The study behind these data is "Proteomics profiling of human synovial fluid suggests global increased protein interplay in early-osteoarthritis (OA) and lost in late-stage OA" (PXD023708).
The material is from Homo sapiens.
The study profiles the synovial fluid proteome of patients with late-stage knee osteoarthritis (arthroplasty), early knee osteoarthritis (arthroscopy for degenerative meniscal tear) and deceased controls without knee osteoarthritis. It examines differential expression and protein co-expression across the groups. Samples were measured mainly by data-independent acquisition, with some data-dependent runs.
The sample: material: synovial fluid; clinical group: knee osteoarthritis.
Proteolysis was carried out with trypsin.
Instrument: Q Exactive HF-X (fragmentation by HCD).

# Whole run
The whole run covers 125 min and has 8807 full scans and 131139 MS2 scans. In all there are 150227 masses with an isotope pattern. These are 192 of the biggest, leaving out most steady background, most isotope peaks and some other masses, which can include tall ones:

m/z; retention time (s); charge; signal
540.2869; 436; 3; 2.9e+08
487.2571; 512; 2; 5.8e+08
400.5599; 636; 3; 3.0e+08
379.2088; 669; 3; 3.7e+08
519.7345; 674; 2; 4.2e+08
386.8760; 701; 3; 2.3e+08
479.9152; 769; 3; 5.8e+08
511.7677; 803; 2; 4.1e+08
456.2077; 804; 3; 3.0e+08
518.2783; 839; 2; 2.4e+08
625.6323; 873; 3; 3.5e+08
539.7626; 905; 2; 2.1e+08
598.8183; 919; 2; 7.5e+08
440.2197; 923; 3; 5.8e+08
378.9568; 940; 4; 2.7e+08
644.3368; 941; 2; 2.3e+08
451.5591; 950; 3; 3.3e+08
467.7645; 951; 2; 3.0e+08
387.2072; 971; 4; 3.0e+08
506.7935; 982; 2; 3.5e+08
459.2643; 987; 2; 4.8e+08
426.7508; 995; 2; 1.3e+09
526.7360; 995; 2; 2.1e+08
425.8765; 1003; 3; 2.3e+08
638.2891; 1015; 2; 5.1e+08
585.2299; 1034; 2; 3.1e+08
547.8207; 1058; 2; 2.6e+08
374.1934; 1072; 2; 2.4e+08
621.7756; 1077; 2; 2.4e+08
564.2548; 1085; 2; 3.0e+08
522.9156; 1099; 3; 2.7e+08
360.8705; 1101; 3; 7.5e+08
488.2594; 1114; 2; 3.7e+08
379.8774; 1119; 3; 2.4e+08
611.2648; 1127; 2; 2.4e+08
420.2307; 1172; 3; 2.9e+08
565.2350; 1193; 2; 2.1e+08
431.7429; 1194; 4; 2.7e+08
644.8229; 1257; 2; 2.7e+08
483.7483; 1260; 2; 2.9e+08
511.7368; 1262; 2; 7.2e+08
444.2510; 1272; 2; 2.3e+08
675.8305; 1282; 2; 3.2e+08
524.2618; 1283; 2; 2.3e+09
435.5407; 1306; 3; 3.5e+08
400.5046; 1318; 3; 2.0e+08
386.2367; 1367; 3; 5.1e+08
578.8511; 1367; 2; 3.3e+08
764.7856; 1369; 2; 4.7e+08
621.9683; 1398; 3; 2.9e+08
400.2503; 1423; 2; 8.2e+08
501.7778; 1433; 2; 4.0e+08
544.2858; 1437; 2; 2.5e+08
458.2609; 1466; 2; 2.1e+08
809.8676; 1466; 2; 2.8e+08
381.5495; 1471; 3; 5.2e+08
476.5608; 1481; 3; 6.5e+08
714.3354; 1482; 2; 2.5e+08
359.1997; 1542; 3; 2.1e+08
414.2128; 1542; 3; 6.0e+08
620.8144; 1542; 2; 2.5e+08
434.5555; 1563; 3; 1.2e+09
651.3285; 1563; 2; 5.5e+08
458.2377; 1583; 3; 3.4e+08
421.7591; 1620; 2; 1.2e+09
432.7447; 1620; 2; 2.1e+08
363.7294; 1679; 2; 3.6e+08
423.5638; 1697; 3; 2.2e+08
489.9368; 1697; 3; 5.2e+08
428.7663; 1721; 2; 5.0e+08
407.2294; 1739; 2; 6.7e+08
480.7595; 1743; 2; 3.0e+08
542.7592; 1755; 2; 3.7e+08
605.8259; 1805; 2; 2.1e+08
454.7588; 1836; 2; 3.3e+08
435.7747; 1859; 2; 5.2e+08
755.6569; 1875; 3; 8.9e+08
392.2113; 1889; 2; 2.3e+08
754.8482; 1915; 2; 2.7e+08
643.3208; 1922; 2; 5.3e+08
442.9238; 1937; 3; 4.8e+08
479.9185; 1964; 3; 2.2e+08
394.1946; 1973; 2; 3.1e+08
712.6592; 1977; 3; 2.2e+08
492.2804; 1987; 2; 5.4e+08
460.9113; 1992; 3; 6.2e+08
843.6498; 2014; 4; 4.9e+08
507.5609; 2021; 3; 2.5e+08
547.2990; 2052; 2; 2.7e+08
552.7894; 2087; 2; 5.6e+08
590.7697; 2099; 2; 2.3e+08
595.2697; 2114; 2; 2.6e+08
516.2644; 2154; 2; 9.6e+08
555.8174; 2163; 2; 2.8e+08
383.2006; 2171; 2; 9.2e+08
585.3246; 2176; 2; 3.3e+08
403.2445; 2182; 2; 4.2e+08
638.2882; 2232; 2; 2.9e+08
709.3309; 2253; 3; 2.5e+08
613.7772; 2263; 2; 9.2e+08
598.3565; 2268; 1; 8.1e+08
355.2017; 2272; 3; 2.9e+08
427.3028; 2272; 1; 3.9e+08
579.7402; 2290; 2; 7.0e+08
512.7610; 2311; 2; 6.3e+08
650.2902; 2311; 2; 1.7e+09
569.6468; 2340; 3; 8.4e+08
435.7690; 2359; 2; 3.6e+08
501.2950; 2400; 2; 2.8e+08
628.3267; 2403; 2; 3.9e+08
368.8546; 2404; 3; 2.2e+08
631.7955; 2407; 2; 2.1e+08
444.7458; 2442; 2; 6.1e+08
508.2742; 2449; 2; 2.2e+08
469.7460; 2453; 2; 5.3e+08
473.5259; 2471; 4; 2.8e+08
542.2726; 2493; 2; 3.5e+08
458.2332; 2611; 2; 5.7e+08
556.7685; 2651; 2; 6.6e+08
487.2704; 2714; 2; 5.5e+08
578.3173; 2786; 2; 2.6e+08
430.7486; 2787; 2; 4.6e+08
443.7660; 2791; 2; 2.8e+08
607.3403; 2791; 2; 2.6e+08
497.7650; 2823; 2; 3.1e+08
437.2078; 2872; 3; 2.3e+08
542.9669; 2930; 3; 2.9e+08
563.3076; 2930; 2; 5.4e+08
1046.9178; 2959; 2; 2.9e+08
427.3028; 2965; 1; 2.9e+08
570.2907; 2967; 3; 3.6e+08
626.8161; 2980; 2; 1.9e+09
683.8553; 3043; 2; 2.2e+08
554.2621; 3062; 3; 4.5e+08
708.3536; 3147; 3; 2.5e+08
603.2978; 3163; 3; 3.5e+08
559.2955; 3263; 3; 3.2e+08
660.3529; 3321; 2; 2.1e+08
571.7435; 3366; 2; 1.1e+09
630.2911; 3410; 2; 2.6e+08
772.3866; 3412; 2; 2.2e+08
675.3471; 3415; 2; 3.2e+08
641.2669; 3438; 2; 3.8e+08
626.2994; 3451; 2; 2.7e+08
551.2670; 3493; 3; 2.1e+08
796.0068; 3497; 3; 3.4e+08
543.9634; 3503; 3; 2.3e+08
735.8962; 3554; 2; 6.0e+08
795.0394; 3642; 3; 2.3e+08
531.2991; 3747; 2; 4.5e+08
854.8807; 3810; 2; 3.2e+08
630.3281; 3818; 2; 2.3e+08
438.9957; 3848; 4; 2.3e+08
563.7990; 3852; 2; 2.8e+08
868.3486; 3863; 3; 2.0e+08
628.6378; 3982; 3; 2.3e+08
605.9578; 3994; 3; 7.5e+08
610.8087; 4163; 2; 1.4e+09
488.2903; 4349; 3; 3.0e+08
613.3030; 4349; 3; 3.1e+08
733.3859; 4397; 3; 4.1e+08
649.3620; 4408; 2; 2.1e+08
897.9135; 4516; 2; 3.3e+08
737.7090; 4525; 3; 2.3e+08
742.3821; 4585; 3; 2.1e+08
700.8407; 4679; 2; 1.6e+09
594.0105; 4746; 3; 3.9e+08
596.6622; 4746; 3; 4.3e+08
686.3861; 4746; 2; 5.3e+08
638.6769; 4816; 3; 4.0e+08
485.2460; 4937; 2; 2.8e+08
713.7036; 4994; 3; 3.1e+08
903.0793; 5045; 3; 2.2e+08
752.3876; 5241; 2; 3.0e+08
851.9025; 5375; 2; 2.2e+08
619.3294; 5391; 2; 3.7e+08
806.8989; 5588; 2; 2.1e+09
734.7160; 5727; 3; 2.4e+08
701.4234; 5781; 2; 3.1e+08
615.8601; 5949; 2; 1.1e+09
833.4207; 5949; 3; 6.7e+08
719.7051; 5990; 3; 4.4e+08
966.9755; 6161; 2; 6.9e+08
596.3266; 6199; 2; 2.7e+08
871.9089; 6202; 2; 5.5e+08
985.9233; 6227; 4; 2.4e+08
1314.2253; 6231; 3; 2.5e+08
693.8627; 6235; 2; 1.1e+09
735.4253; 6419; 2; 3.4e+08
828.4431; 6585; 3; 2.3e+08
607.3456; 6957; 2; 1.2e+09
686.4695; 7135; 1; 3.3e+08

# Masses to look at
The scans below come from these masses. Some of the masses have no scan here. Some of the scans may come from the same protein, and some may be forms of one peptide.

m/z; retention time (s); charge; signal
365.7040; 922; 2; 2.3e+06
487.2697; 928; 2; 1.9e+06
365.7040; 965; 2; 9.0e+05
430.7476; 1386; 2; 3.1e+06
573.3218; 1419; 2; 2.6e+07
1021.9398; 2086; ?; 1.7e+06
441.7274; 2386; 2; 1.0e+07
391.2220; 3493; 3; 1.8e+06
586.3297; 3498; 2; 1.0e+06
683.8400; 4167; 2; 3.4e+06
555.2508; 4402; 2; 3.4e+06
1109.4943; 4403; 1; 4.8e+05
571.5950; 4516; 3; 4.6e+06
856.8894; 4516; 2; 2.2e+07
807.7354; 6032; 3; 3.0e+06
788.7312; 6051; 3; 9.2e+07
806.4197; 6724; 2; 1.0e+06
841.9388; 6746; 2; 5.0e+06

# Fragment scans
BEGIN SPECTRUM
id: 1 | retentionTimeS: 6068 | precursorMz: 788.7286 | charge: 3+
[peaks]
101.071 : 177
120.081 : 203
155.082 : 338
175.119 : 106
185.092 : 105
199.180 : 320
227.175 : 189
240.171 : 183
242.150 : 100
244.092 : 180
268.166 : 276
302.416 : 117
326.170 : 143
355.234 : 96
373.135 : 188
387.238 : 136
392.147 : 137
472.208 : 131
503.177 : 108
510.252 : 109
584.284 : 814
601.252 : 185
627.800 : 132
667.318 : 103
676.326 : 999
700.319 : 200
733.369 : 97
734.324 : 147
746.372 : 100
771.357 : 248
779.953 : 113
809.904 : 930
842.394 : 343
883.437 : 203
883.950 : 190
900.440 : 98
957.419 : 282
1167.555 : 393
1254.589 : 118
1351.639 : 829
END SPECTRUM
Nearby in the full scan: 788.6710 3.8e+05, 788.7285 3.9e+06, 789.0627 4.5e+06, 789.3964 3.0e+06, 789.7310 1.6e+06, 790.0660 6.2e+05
Best candidate: LLQDEFPGIPSPLDAAVEC(+57.02)HR (confidence 99%)
Fragment assignments: 101.071 Q immonium, 120.081 F immonium, 155.082 internal PG, 175.119 y1, 185.092 internal PS, 199.180 a2, 227.175 b2, 242.150 internal LQ, 244.092 internal QD, 268.166 internal PGI, 326.170 internal PLD, 355.234 b3, 373.135 internal QDE, 392.147 internal DEF, 472.208 y3, 510.252 internal PSPLD, 584.284 y10^2, 601.252 y4, 627.800 y11^2, 667.318 y12-H2O^2, 676.326 y12^2, 700.319 y5, 746.372 b6, 771.357 y6, 809.904 y15^2, 842.394 y7, 883.437 y16^2, 900.440 b8, 957.419 y8, 1167.555 y10, 1254.589 y11, 1351.639 y12

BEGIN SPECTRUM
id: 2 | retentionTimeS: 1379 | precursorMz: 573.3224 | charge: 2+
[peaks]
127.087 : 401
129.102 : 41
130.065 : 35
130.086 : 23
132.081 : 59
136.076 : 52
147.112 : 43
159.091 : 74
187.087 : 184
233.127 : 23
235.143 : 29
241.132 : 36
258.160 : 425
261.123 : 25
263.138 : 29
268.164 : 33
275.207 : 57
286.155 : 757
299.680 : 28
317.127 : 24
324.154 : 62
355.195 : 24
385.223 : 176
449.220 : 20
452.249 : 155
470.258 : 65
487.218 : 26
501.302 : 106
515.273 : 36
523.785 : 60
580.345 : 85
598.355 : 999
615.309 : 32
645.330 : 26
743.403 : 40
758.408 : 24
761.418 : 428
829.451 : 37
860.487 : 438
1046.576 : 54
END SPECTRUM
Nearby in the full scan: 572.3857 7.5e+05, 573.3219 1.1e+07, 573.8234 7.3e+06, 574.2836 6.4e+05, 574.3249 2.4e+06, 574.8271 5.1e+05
Best candidate: VWVYPPEKK (confidence 99%)
Fragment assignments: 129.102 y1-H2O, 130.086 y1-NH3, 136.076 Y immonium, 147.112 y1, 159.091 W immonium, 233.127 internal YP-CO, 235.143 internal VY-CO, 258.160 a2, 261.123 internal YP, 263.138 internal VY, 275.207 y2, 286.155 b2, 299.680 y5^2, 324.154 internal PPE, 355.195 internal PEK, 385.223 b3, 449.220 internal WVY, 452.249 internal PPEK, 487.218 internal YPPE, 501.302 y4, 515.273 y8-NH3^2, 523.785 y8^2, 580.345 y5-H2O, 598.355 y5, 743.403 y6-H2O, 761.418 y6, 860.487 y7

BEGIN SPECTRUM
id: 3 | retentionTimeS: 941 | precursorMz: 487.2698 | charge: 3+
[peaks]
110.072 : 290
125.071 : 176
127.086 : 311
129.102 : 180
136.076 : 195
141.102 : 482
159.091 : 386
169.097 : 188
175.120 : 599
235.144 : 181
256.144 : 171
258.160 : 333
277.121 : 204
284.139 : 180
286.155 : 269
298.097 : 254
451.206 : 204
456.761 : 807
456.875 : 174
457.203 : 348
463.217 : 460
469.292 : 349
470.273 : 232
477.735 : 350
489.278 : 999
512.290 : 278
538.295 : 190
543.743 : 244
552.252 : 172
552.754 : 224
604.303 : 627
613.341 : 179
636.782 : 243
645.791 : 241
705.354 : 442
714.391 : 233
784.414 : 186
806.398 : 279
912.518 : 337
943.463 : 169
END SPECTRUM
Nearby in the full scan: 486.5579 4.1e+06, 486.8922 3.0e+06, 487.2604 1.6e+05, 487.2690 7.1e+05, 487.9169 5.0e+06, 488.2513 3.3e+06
Best candidate: VWVYPPEK(+57.02)KEK (confidence 15%); alternatively VWVYPPEKK(+57.02)EK (confidence 15%)
Same sequence; the site is what is uncertain.
Fragment assignments (best match): 129.102 y1-H2O, 136.076 Y immonium, 159.091 W immonium, 258.160 a2, 286.155 b2, 456.761 y7^2, 538.295 y8^2, 912.518 y7

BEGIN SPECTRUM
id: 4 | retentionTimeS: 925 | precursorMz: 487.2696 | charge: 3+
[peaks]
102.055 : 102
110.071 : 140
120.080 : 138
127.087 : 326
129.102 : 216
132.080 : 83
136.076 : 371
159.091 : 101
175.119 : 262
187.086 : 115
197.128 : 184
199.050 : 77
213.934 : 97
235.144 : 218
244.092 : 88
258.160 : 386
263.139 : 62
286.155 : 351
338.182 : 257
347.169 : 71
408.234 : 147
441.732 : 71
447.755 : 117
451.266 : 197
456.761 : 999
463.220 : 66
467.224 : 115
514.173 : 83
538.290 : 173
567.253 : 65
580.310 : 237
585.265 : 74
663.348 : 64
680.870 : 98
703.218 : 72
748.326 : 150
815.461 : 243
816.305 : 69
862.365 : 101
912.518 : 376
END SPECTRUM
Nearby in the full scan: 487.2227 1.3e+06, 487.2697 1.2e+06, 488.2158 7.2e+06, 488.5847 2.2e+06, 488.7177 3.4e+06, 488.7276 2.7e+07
Best candidate: VWVYPPEK(+57.02)KEK (confidence 35%); alternatively VWVYPPEKK(+57.02)EK (confidence 30%)
Same sequence; the site is what is uncertain.
Fragment assignments (best match): 102.055 E immonium, 129.102 y1-H2O, 136.076 Y immonium, 159.091 W immonium, 235.144 internal VY-CO, 258.160 a2, 263.139 internal VY, 286.155 b2, 408.234 y6^2, 447.755 y7-H2O^2, 456.761 y7^2, 538.290 y8^2, 680.870 y10^2, 815.461 y6, 912.518 y7

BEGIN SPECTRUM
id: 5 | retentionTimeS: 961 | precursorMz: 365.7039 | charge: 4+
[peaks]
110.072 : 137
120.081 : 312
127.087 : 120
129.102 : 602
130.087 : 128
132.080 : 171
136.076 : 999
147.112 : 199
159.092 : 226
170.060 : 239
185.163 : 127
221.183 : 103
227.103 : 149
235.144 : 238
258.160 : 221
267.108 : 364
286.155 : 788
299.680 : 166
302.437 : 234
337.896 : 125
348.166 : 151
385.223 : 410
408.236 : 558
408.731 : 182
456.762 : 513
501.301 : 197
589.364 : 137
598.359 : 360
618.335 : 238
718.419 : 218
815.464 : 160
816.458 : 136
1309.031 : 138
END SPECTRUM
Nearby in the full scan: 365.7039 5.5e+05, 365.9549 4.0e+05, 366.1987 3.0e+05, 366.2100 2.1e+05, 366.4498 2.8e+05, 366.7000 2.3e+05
Best candidate: VWVYPPEK(+57.02)KEK (confidence 35%); alternatively VWVYPPEKK(+57.02)EK (confidence 35%)
Same sequence; the site is what is uncertain.
Fragment assignments (best match): 129.102 y1-H2O, 130.087 y1-NH3, 136.076 Y immonium, 147.112 y1, 159.092 W immonium, 227.103 internal PE, 258.160 a2, 286.155 b2, 385.223 b3, 408.236 y6^2, 456.762 y7^2, 589.364 y4, 718.419 y5, 815.464 y6

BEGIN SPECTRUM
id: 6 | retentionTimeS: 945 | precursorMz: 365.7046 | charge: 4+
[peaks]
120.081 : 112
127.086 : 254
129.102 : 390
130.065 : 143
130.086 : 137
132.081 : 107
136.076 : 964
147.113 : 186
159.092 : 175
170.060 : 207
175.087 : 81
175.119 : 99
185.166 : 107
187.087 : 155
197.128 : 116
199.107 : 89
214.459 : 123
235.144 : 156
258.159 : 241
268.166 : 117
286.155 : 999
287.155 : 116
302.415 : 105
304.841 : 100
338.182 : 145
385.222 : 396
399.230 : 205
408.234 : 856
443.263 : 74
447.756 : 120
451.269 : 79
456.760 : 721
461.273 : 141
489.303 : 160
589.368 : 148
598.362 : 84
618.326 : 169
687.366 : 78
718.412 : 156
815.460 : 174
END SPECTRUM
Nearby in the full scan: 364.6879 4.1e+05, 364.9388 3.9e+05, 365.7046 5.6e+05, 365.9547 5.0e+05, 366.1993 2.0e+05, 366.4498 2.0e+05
Against scan 2, this peptide measures about 314.16 Da heavier. Shared peaks include that scan's b2, b3 and y1. Moved by the same mass, divided by the ion's charge: scan 2's y2 to 589.368 (y4 here), y4 to 815.460 (y6 here), y5^2 to 456.760 (y7^2 here).
Best candidate: VWVYPPEKK(+57.02)EK (confidence 65%); alternatively VWVYPPEKKE(+57.02)K (confidence 5%)
Same sequence; the site is what is uncertain.
Fragment assignments (best match): 129.102 y1-H2O, 130.086 y1-NH3, 136.076 Y immonium, 147.113 y1, 159.092 W immonium, 197.128 y4^3, 258.159 a2, 286.155 b2, 304.841 y7^3, 385.222 b3, 399.230 y6-H2O^2, 408.234 y6^2, 443.263 y3-H2O, 447.756 y7-H2O^2, 456.760 y7^2, 461.273 y3, 589.368 y4, 718.412 y5, 815.460 y6

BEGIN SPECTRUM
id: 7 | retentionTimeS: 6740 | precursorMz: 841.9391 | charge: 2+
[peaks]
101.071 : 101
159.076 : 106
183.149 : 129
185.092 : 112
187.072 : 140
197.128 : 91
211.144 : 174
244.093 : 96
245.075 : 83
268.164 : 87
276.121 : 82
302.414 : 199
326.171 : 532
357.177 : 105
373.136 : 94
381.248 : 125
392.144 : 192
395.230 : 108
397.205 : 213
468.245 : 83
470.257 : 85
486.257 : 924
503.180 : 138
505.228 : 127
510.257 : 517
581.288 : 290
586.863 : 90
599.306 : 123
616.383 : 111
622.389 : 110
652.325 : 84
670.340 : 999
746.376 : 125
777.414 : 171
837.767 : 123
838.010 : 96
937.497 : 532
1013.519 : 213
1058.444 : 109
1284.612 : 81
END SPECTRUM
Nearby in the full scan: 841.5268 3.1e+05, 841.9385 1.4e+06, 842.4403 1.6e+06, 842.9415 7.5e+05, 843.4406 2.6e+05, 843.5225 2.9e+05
Against scan 1, the neutral mass is about 681.30 Da lighter. Recurring here: that scan's b6. Shifted by that mass: scan 1's y8 to 276.121 (y3 here), y10 to 486.257 (y5 here), y12 to 670.340 (y7 here).
Best candidate: LLQDEFPGIPSPLDAA (confidence 90%)
Fragment assignments: 101.071 Q immonium, 159.076 internal DA-CO, 183.149 internal IP-CO, 185.092 internal PS, 187.072 internal DA, 211.144 internal IP, 244.093 internal QD, 245.075 internal DE, 268.164 internal PGI, 276.121 y3, 326.171 internal PLD, 357.177 internal LQD, 373.136 internal QDE, 392.144 internal DEF, 395.230 internal IPSP, 397.205 internal PLDA, 468.245 y5-H2O, 470.257 b4, 486.257 y5, 510.257 internal PSPLD, 581.288 b5-H2O, 599.306 b5, 652.325 y7-H2O, 670.340 y7, 746.376 b6, 937.497 y10, 1013.519 b9

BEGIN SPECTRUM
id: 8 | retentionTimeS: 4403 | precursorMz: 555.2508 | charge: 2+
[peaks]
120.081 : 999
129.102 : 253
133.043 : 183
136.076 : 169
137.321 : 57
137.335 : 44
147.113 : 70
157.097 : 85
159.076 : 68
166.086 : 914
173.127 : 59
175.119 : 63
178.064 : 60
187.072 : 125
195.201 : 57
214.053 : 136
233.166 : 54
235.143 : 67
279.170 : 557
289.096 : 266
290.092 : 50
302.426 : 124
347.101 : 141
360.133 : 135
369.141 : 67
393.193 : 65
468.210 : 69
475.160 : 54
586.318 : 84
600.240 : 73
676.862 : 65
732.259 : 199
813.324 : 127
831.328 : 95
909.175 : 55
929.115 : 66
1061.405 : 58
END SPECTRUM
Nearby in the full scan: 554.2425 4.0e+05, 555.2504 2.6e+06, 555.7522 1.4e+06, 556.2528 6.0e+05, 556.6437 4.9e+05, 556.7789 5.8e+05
Best candidate: GEC(+57.02)QAEGVLF (confidence 99%)
Fragment assignments: 120.081 F immonium, 129.102 internal GV-CO, 133.043 C(cam) immonium, 157.097 internal GV, 159.076 a2, 166.086 y1, 187.072 b2, 279.170 y2, 289.096 internal C(+57.02)Q, 347.101 b3, 360.133 internal C(+57.02)QA, 475.160 b4, 732.259 b7, 813.324 b8-H2O, 831.328 b8

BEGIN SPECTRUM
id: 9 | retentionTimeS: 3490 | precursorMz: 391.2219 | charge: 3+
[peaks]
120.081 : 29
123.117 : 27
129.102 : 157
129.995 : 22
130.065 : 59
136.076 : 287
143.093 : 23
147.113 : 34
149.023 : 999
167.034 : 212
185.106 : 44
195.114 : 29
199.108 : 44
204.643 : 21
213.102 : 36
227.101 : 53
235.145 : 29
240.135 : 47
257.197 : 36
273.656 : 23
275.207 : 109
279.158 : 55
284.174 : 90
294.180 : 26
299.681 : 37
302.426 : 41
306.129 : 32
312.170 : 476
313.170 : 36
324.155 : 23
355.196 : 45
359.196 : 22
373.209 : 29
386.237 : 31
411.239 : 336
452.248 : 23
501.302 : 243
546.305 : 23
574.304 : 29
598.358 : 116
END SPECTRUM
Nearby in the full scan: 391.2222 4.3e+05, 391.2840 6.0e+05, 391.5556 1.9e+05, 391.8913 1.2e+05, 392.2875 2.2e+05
Compared with scan 2, this peptide measures about 26.01 Da heavier. Recurring here: that scan's y1, y2, y4, y5 and y5^2. Shifted by that mass: that scan's b2 to 312.170, b3 to 411.239.
Best candidate: (+26.02)-VWVYPPEKK (confidence 85%)
Fragment assignments: 129.102 y1-H2O, 136.076 Y immonium, 147.113 y1, 195.114 internal PP, 199.108 internal PE-CO, 227.101 internal PE, 257.197 y2-H2O, 275.207 y2, 284.174 a2, 299.681 y5^2, 312.170 b2, 324.155 internal PPE, 355.196 internal PEK, 386.237 y3-H2O, 411.239 b3, 452.248 internal PPEK, 501.302 y4, 546.305 a4, 574.304 b4, 598.358 y5

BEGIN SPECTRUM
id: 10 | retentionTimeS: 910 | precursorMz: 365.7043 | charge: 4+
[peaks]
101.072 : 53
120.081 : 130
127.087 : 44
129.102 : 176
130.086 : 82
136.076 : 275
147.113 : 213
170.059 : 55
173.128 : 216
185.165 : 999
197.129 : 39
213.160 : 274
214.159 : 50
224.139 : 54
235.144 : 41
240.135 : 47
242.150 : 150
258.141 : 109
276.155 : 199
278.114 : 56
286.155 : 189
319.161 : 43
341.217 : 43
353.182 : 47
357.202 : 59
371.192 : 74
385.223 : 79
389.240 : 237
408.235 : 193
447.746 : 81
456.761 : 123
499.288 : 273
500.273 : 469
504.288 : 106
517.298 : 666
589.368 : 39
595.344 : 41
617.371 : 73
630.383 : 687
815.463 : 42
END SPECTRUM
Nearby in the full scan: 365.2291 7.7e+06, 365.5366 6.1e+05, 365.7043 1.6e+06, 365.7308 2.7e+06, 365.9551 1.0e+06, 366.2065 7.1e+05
Best candidate: VWVYPPEK(+57.02)KEK (confidence 35%); alternatively VWVYPPEKK(+57.02)EK (confidence 35%)
Same sequence; the site is what is uncertain.
Fragment assignments (best match): 129.102 y1-H2O, 130.086 y1-NH3, 136.076 Y immonium, 147.113 y1, 197.129 y4^3, 276.155 y2, 286.155 b2, 385.223 b3, 408.235 y6^2, 456.761 y7^2, 589.368 y4, 815.463 y6

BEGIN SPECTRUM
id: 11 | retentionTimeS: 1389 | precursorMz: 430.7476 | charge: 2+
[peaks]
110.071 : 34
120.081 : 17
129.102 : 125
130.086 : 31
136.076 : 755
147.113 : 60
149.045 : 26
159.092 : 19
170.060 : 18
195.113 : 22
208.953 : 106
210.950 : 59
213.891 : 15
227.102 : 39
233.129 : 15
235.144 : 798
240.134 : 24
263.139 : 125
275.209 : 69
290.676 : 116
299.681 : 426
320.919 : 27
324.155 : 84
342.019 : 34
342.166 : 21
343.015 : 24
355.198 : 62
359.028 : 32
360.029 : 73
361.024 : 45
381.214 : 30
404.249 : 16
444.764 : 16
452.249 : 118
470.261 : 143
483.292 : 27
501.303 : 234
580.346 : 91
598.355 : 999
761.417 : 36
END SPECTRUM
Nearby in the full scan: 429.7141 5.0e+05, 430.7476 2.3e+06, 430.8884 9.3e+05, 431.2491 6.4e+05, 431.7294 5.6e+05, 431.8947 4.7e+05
Compared with scan 2, the neutral mass is about 285.15 Da lighter. Shared peaks include scan 2's y1, y2, y4, y5, y5^2 and y6. Shifted by that mass, divided by the ion's charge: that scan's y8^2 to 381.214 (y6^2 here).
Best candidate: VYPPEKK (confidence 99%)
Fragment assignments: 129.102 y1-H2O, 130.086 y1-NH3, 136.076 Y immonium, 147.113 y1, 195.113 internal PP, 227.102 internal PE, 235.144 a2, 263.139 b2, 275.209 y2, 290.676 y5-H2O^2, 299.681 y5^2, 324.155 internal PPE, 355.198 internal PEK, 381.214 y6^2, 404.249 y3, 452.249 internal PPEK, 483.292 y4-H2O, 501.303 y4, 580.346 y5-H2O, 598.355 y5, 761.417 y6

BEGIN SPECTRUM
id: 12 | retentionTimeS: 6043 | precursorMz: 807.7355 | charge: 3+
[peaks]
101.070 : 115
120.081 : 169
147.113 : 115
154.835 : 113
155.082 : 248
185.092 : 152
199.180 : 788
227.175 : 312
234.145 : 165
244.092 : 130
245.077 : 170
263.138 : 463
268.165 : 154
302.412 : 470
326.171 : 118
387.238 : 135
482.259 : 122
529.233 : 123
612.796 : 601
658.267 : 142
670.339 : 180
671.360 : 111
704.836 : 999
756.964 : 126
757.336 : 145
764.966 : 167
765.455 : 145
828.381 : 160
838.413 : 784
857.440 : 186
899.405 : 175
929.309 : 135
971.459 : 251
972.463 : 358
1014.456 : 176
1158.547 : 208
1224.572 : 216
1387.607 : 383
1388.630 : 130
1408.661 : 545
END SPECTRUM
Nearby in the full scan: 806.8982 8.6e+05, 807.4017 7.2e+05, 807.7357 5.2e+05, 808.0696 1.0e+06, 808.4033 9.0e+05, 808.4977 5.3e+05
Relative to scan 1, this peptide measures about 57.02 Da heavier. Recurring here: that scan's b2. Moved by the same mass: scan 1's y3 to 529.233, y4 to 658.267, y5 to 757.336, y6 to 828.381, y7 to 899.405.
Best candidate: LLQDEFPGIPSPLDAAVEC(+57.02)H(+57.02)R (confidence 70%)
Fragment assignments: 101.070 Q immonium, 120.081 F immonium, 155.082 internal PG, 185.092 internal PS, 199.180 a2, 227.175 b2, 244.092 internal QD, 245.077 internal DE, 268.165 internal PGI, 326.171 internal PLD, 529.233 y3, 612.796 y10^2, 658.267 y4, 704.836 y12^2, 757.336 y5, 828.381 y6, 838.413 y15^2, 899.405 y7, 1014.456 y8, 1224.572 y10, 1408.661 y12

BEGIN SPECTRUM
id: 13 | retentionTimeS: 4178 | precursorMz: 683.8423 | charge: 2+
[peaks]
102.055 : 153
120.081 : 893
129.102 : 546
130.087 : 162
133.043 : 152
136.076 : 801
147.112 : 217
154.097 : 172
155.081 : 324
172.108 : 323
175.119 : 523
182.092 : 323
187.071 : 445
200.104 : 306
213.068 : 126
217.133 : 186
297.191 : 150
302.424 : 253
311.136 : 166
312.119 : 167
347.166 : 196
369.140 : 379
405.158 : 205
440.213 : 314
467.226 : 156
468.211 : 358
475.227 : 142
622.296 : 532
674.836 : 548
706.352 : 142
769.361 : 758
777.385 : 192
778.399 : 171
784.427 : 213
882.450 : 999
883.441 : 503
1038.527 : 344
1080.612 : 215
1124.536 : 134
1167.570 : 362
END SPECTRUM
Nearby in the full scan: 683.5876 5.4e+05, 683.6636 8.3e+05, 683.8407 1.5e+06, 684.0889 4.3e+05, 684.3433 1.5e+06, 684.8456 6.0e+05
Best candidate: QAEGVLFFQGDR (confidence 99%)
Fragment assignments: 102.055 E immonium, 120.081 F immonium, 172.108 a2, 175.119 y1, 182.092 b2-H2O, 187.071 internal EG, 200.104 b2, 311.136 b3-H2O, 312.119 b3-NH3, 347.166 y3, 369.140 b4-NH3, 467.226 b5-H2O, 468.211 b5-NH3, 475.227 y4, 622.296 y5, 674.836 prec-H2O^2, 769.361 y6, 882.450 y7, 1038.527 y9, 1167.570 y10

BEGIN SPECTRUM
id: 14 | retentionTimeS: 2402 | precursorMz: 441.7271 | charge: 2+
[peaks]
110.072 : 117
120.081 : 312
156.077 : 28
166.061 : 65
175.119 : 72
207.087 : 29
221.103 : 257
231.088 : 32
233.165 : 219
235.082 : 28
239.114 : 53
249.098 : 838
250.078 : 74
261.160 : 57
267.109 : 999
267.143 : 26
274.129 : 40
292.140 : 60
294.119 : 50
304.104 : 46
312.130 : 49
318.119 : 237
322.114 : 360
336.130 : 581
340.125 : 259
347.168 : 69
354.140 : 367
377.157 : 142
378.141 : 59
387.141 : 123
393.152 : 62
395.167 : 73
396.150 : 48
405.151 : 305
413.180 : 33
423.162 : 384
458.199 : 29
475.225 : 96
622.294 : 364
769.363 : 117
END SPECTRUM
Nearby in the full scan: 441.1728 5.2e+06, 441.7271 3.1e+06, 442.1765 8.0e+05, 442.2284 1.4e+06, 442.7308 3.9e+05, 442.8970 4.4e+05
Compared with scan 13, this peptide measures about 484.23 Da lighter. Shared peaks include scan 13's y1, y3, y4, y5 and y6.
Best candidate: LFFQGDR (confidence 90%)
Fragment assignments: 120.081 F immonium, 175.119 y1, 233.165 a2, 261.160 b2, 347.168 y3, 458.199 y4-NH3, 475.225 y4, 622.294 y5, 769.363 y6

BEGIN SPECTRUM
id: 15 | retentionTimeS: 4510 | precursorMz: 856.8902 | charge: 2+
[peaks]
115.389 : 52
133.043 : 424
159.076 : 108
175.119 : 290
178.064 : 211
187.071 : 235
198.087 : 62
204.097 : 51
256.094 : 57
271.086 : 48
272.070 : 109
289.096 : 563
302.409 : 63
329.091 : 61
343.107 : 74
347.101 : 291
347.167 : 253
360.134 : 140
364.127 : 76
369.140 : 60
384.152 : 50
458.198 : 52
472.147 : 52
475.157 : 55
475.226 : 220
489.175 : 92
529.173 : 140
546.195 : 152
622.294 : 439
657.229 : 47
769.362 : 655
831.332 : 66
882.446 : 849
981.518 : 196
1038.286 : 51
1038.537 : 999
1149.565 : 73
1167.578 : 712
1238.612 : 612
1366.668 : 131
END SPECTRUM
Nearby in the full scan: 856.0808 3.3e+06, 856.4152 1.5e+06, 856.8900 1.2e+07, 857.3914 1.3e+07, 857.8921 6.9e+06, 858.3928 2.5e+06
Compared with scan 13, the neutral mass is about 346.10 Da heavier. Recurring here: scan 13's y1, y3, y4, y5, y6, y7, y9 and y10. Moved by the same mass: scan 13's b2 to 546.195 (b5 here).
Best candidate: GEC(+57.02)QAEGVLFFQGDR (confidence 99%)
Fragment assignments: 133.043 C(cam) immonium, 159.076 a2, 175.119 y1, 187.071 b2, 289.096 internal C(+57.02)Q, 329.091 b3-H2O, 347.101 b3, 347.167 y3, 360.134 internal C(+57.02)QA, 458.198 y4-NH3, 475.157 b4, 475.226 y4, 489.175 internal EC(+57.02)QA, 529.173 b5-NH3, 546.195 b5, 622.294 y5, 657.229 b6-H2O, 769.362 y6, 831.332 b8, 882.446 y7, 981.518 y8, 1038.537 y9, 1149.565 y10-H2O, 1167.578 y10, 1238.612 y11, 1366.668 y12

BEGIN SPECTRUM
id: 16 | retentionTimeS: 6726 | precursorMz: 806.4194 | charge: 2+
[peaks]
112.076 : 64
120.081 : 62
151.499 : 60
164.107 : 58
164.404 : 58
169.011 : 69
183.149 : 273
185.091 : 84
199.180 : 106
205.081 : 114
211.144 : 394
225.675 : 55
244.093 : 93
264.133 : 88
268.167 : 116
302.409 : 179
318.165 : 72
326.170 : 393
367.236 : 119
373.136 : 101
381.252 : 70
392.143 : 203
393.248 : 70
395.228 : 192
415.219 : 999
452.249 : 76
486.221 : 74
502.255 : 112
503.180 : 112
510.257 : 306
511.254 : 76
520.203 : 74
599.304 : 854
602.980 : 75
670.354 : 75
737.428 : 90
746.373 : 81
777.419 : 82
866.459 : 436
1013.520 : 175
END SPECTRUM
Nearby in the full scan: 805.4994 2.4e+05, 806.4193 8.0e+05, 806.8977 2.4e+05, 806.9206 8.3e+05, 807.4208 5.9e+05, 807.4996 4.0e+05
Compared with scan 7, this peptide measures about 71.04 Da lighter. Shared peaks include scan 7's b5, b6 and b9. Moved by the same mass: that scan's y3 to 205.081 (y2 here), y5 to 415.219 (y4 here), y10 to 866.459 (y9 here).
Best candidate: LLQDEFPGIPSPLDA (confidence 99%)
Fragment assignments: 120.081 F immonium, 183.149 internal IP-CO, 185.091 internal PS, 199.180 a2, 205.081 y2, 211.144 internal IP, 244.093 internal QD, 268.167 internal PGI, 318.165 y3, 326.170 internal PLD, 373.136 internal QDE, 392.143 internal DEF, 395.228 internal IPSP, 415.219 y4, 452.249 b4-H2O, 486.221 internal LQDE, 502.255 y5, 510.257 internal PSPLD, 520.203 internal QDEF, 599.304 b5, 746.373 b6, 866.459 y9, 1013.520 b9

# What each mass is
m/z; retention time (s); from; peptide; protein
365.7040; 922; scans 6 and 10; VWVYPPEKK(+57.02)EK (uncertain); HPX, if the peptide is right
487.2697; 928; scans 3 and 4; VWVYPPEK(+57.02)KEK (only a guess); HPX, if the peptide is right
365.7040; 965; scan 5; VWVYPPEK(+57.02)KEK (only a guess); HPX, if the peptide is right
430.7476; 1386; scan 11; VYPPEKK; HPX
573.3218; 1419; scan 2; VWVYPPEKK; HPX
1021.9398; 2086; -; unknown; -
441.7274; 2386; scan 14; LFFQGDR; HPX
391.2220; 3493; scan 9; (+26.02)-VWVYPPEKK; HPX
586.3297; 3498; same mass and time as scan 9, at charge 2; (+26.02)-VWVYPPEKK; HPX
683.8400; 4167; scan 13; QAEGVLFFQGDR; HPX
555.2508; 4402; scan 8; GEC(+57.02)QAEGVLF; HPX
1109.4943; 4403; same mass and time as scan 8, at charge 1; GEC(+57.02)QAEGVLF; HPX
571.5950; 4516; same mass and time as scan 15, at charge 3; GEC(+57.02)QAEGVLFFQGDR; HPX
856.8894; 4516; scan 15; GEC(+57.02)QAEGVLFFQGDR; HPX
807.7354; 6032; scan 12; LLQDEFPGIPSPLDAAVEC(+57.02)H(+57.02)R (uncertain); HPX, if the peptide is right
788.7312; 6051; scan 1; LLQDEFPGIPSPLDAAVEC(+57.02)HR; HPX
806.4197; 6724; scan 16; LLQDEFPGIPSPLDA; HPX
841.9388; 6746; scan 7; LLQDEFPGIPSPLDAA; HPX

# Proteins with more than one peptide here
- Scans 1, 2, 7, 8, 9, 11, 13, 14, 15 and 16: 9 peptides of Hemopexin (HPX, P02790). These scans cover residues 116-124 and 131-166 of its 462 residues. Scans 3, 4, 5, 6, 10 and 12 may belong here too.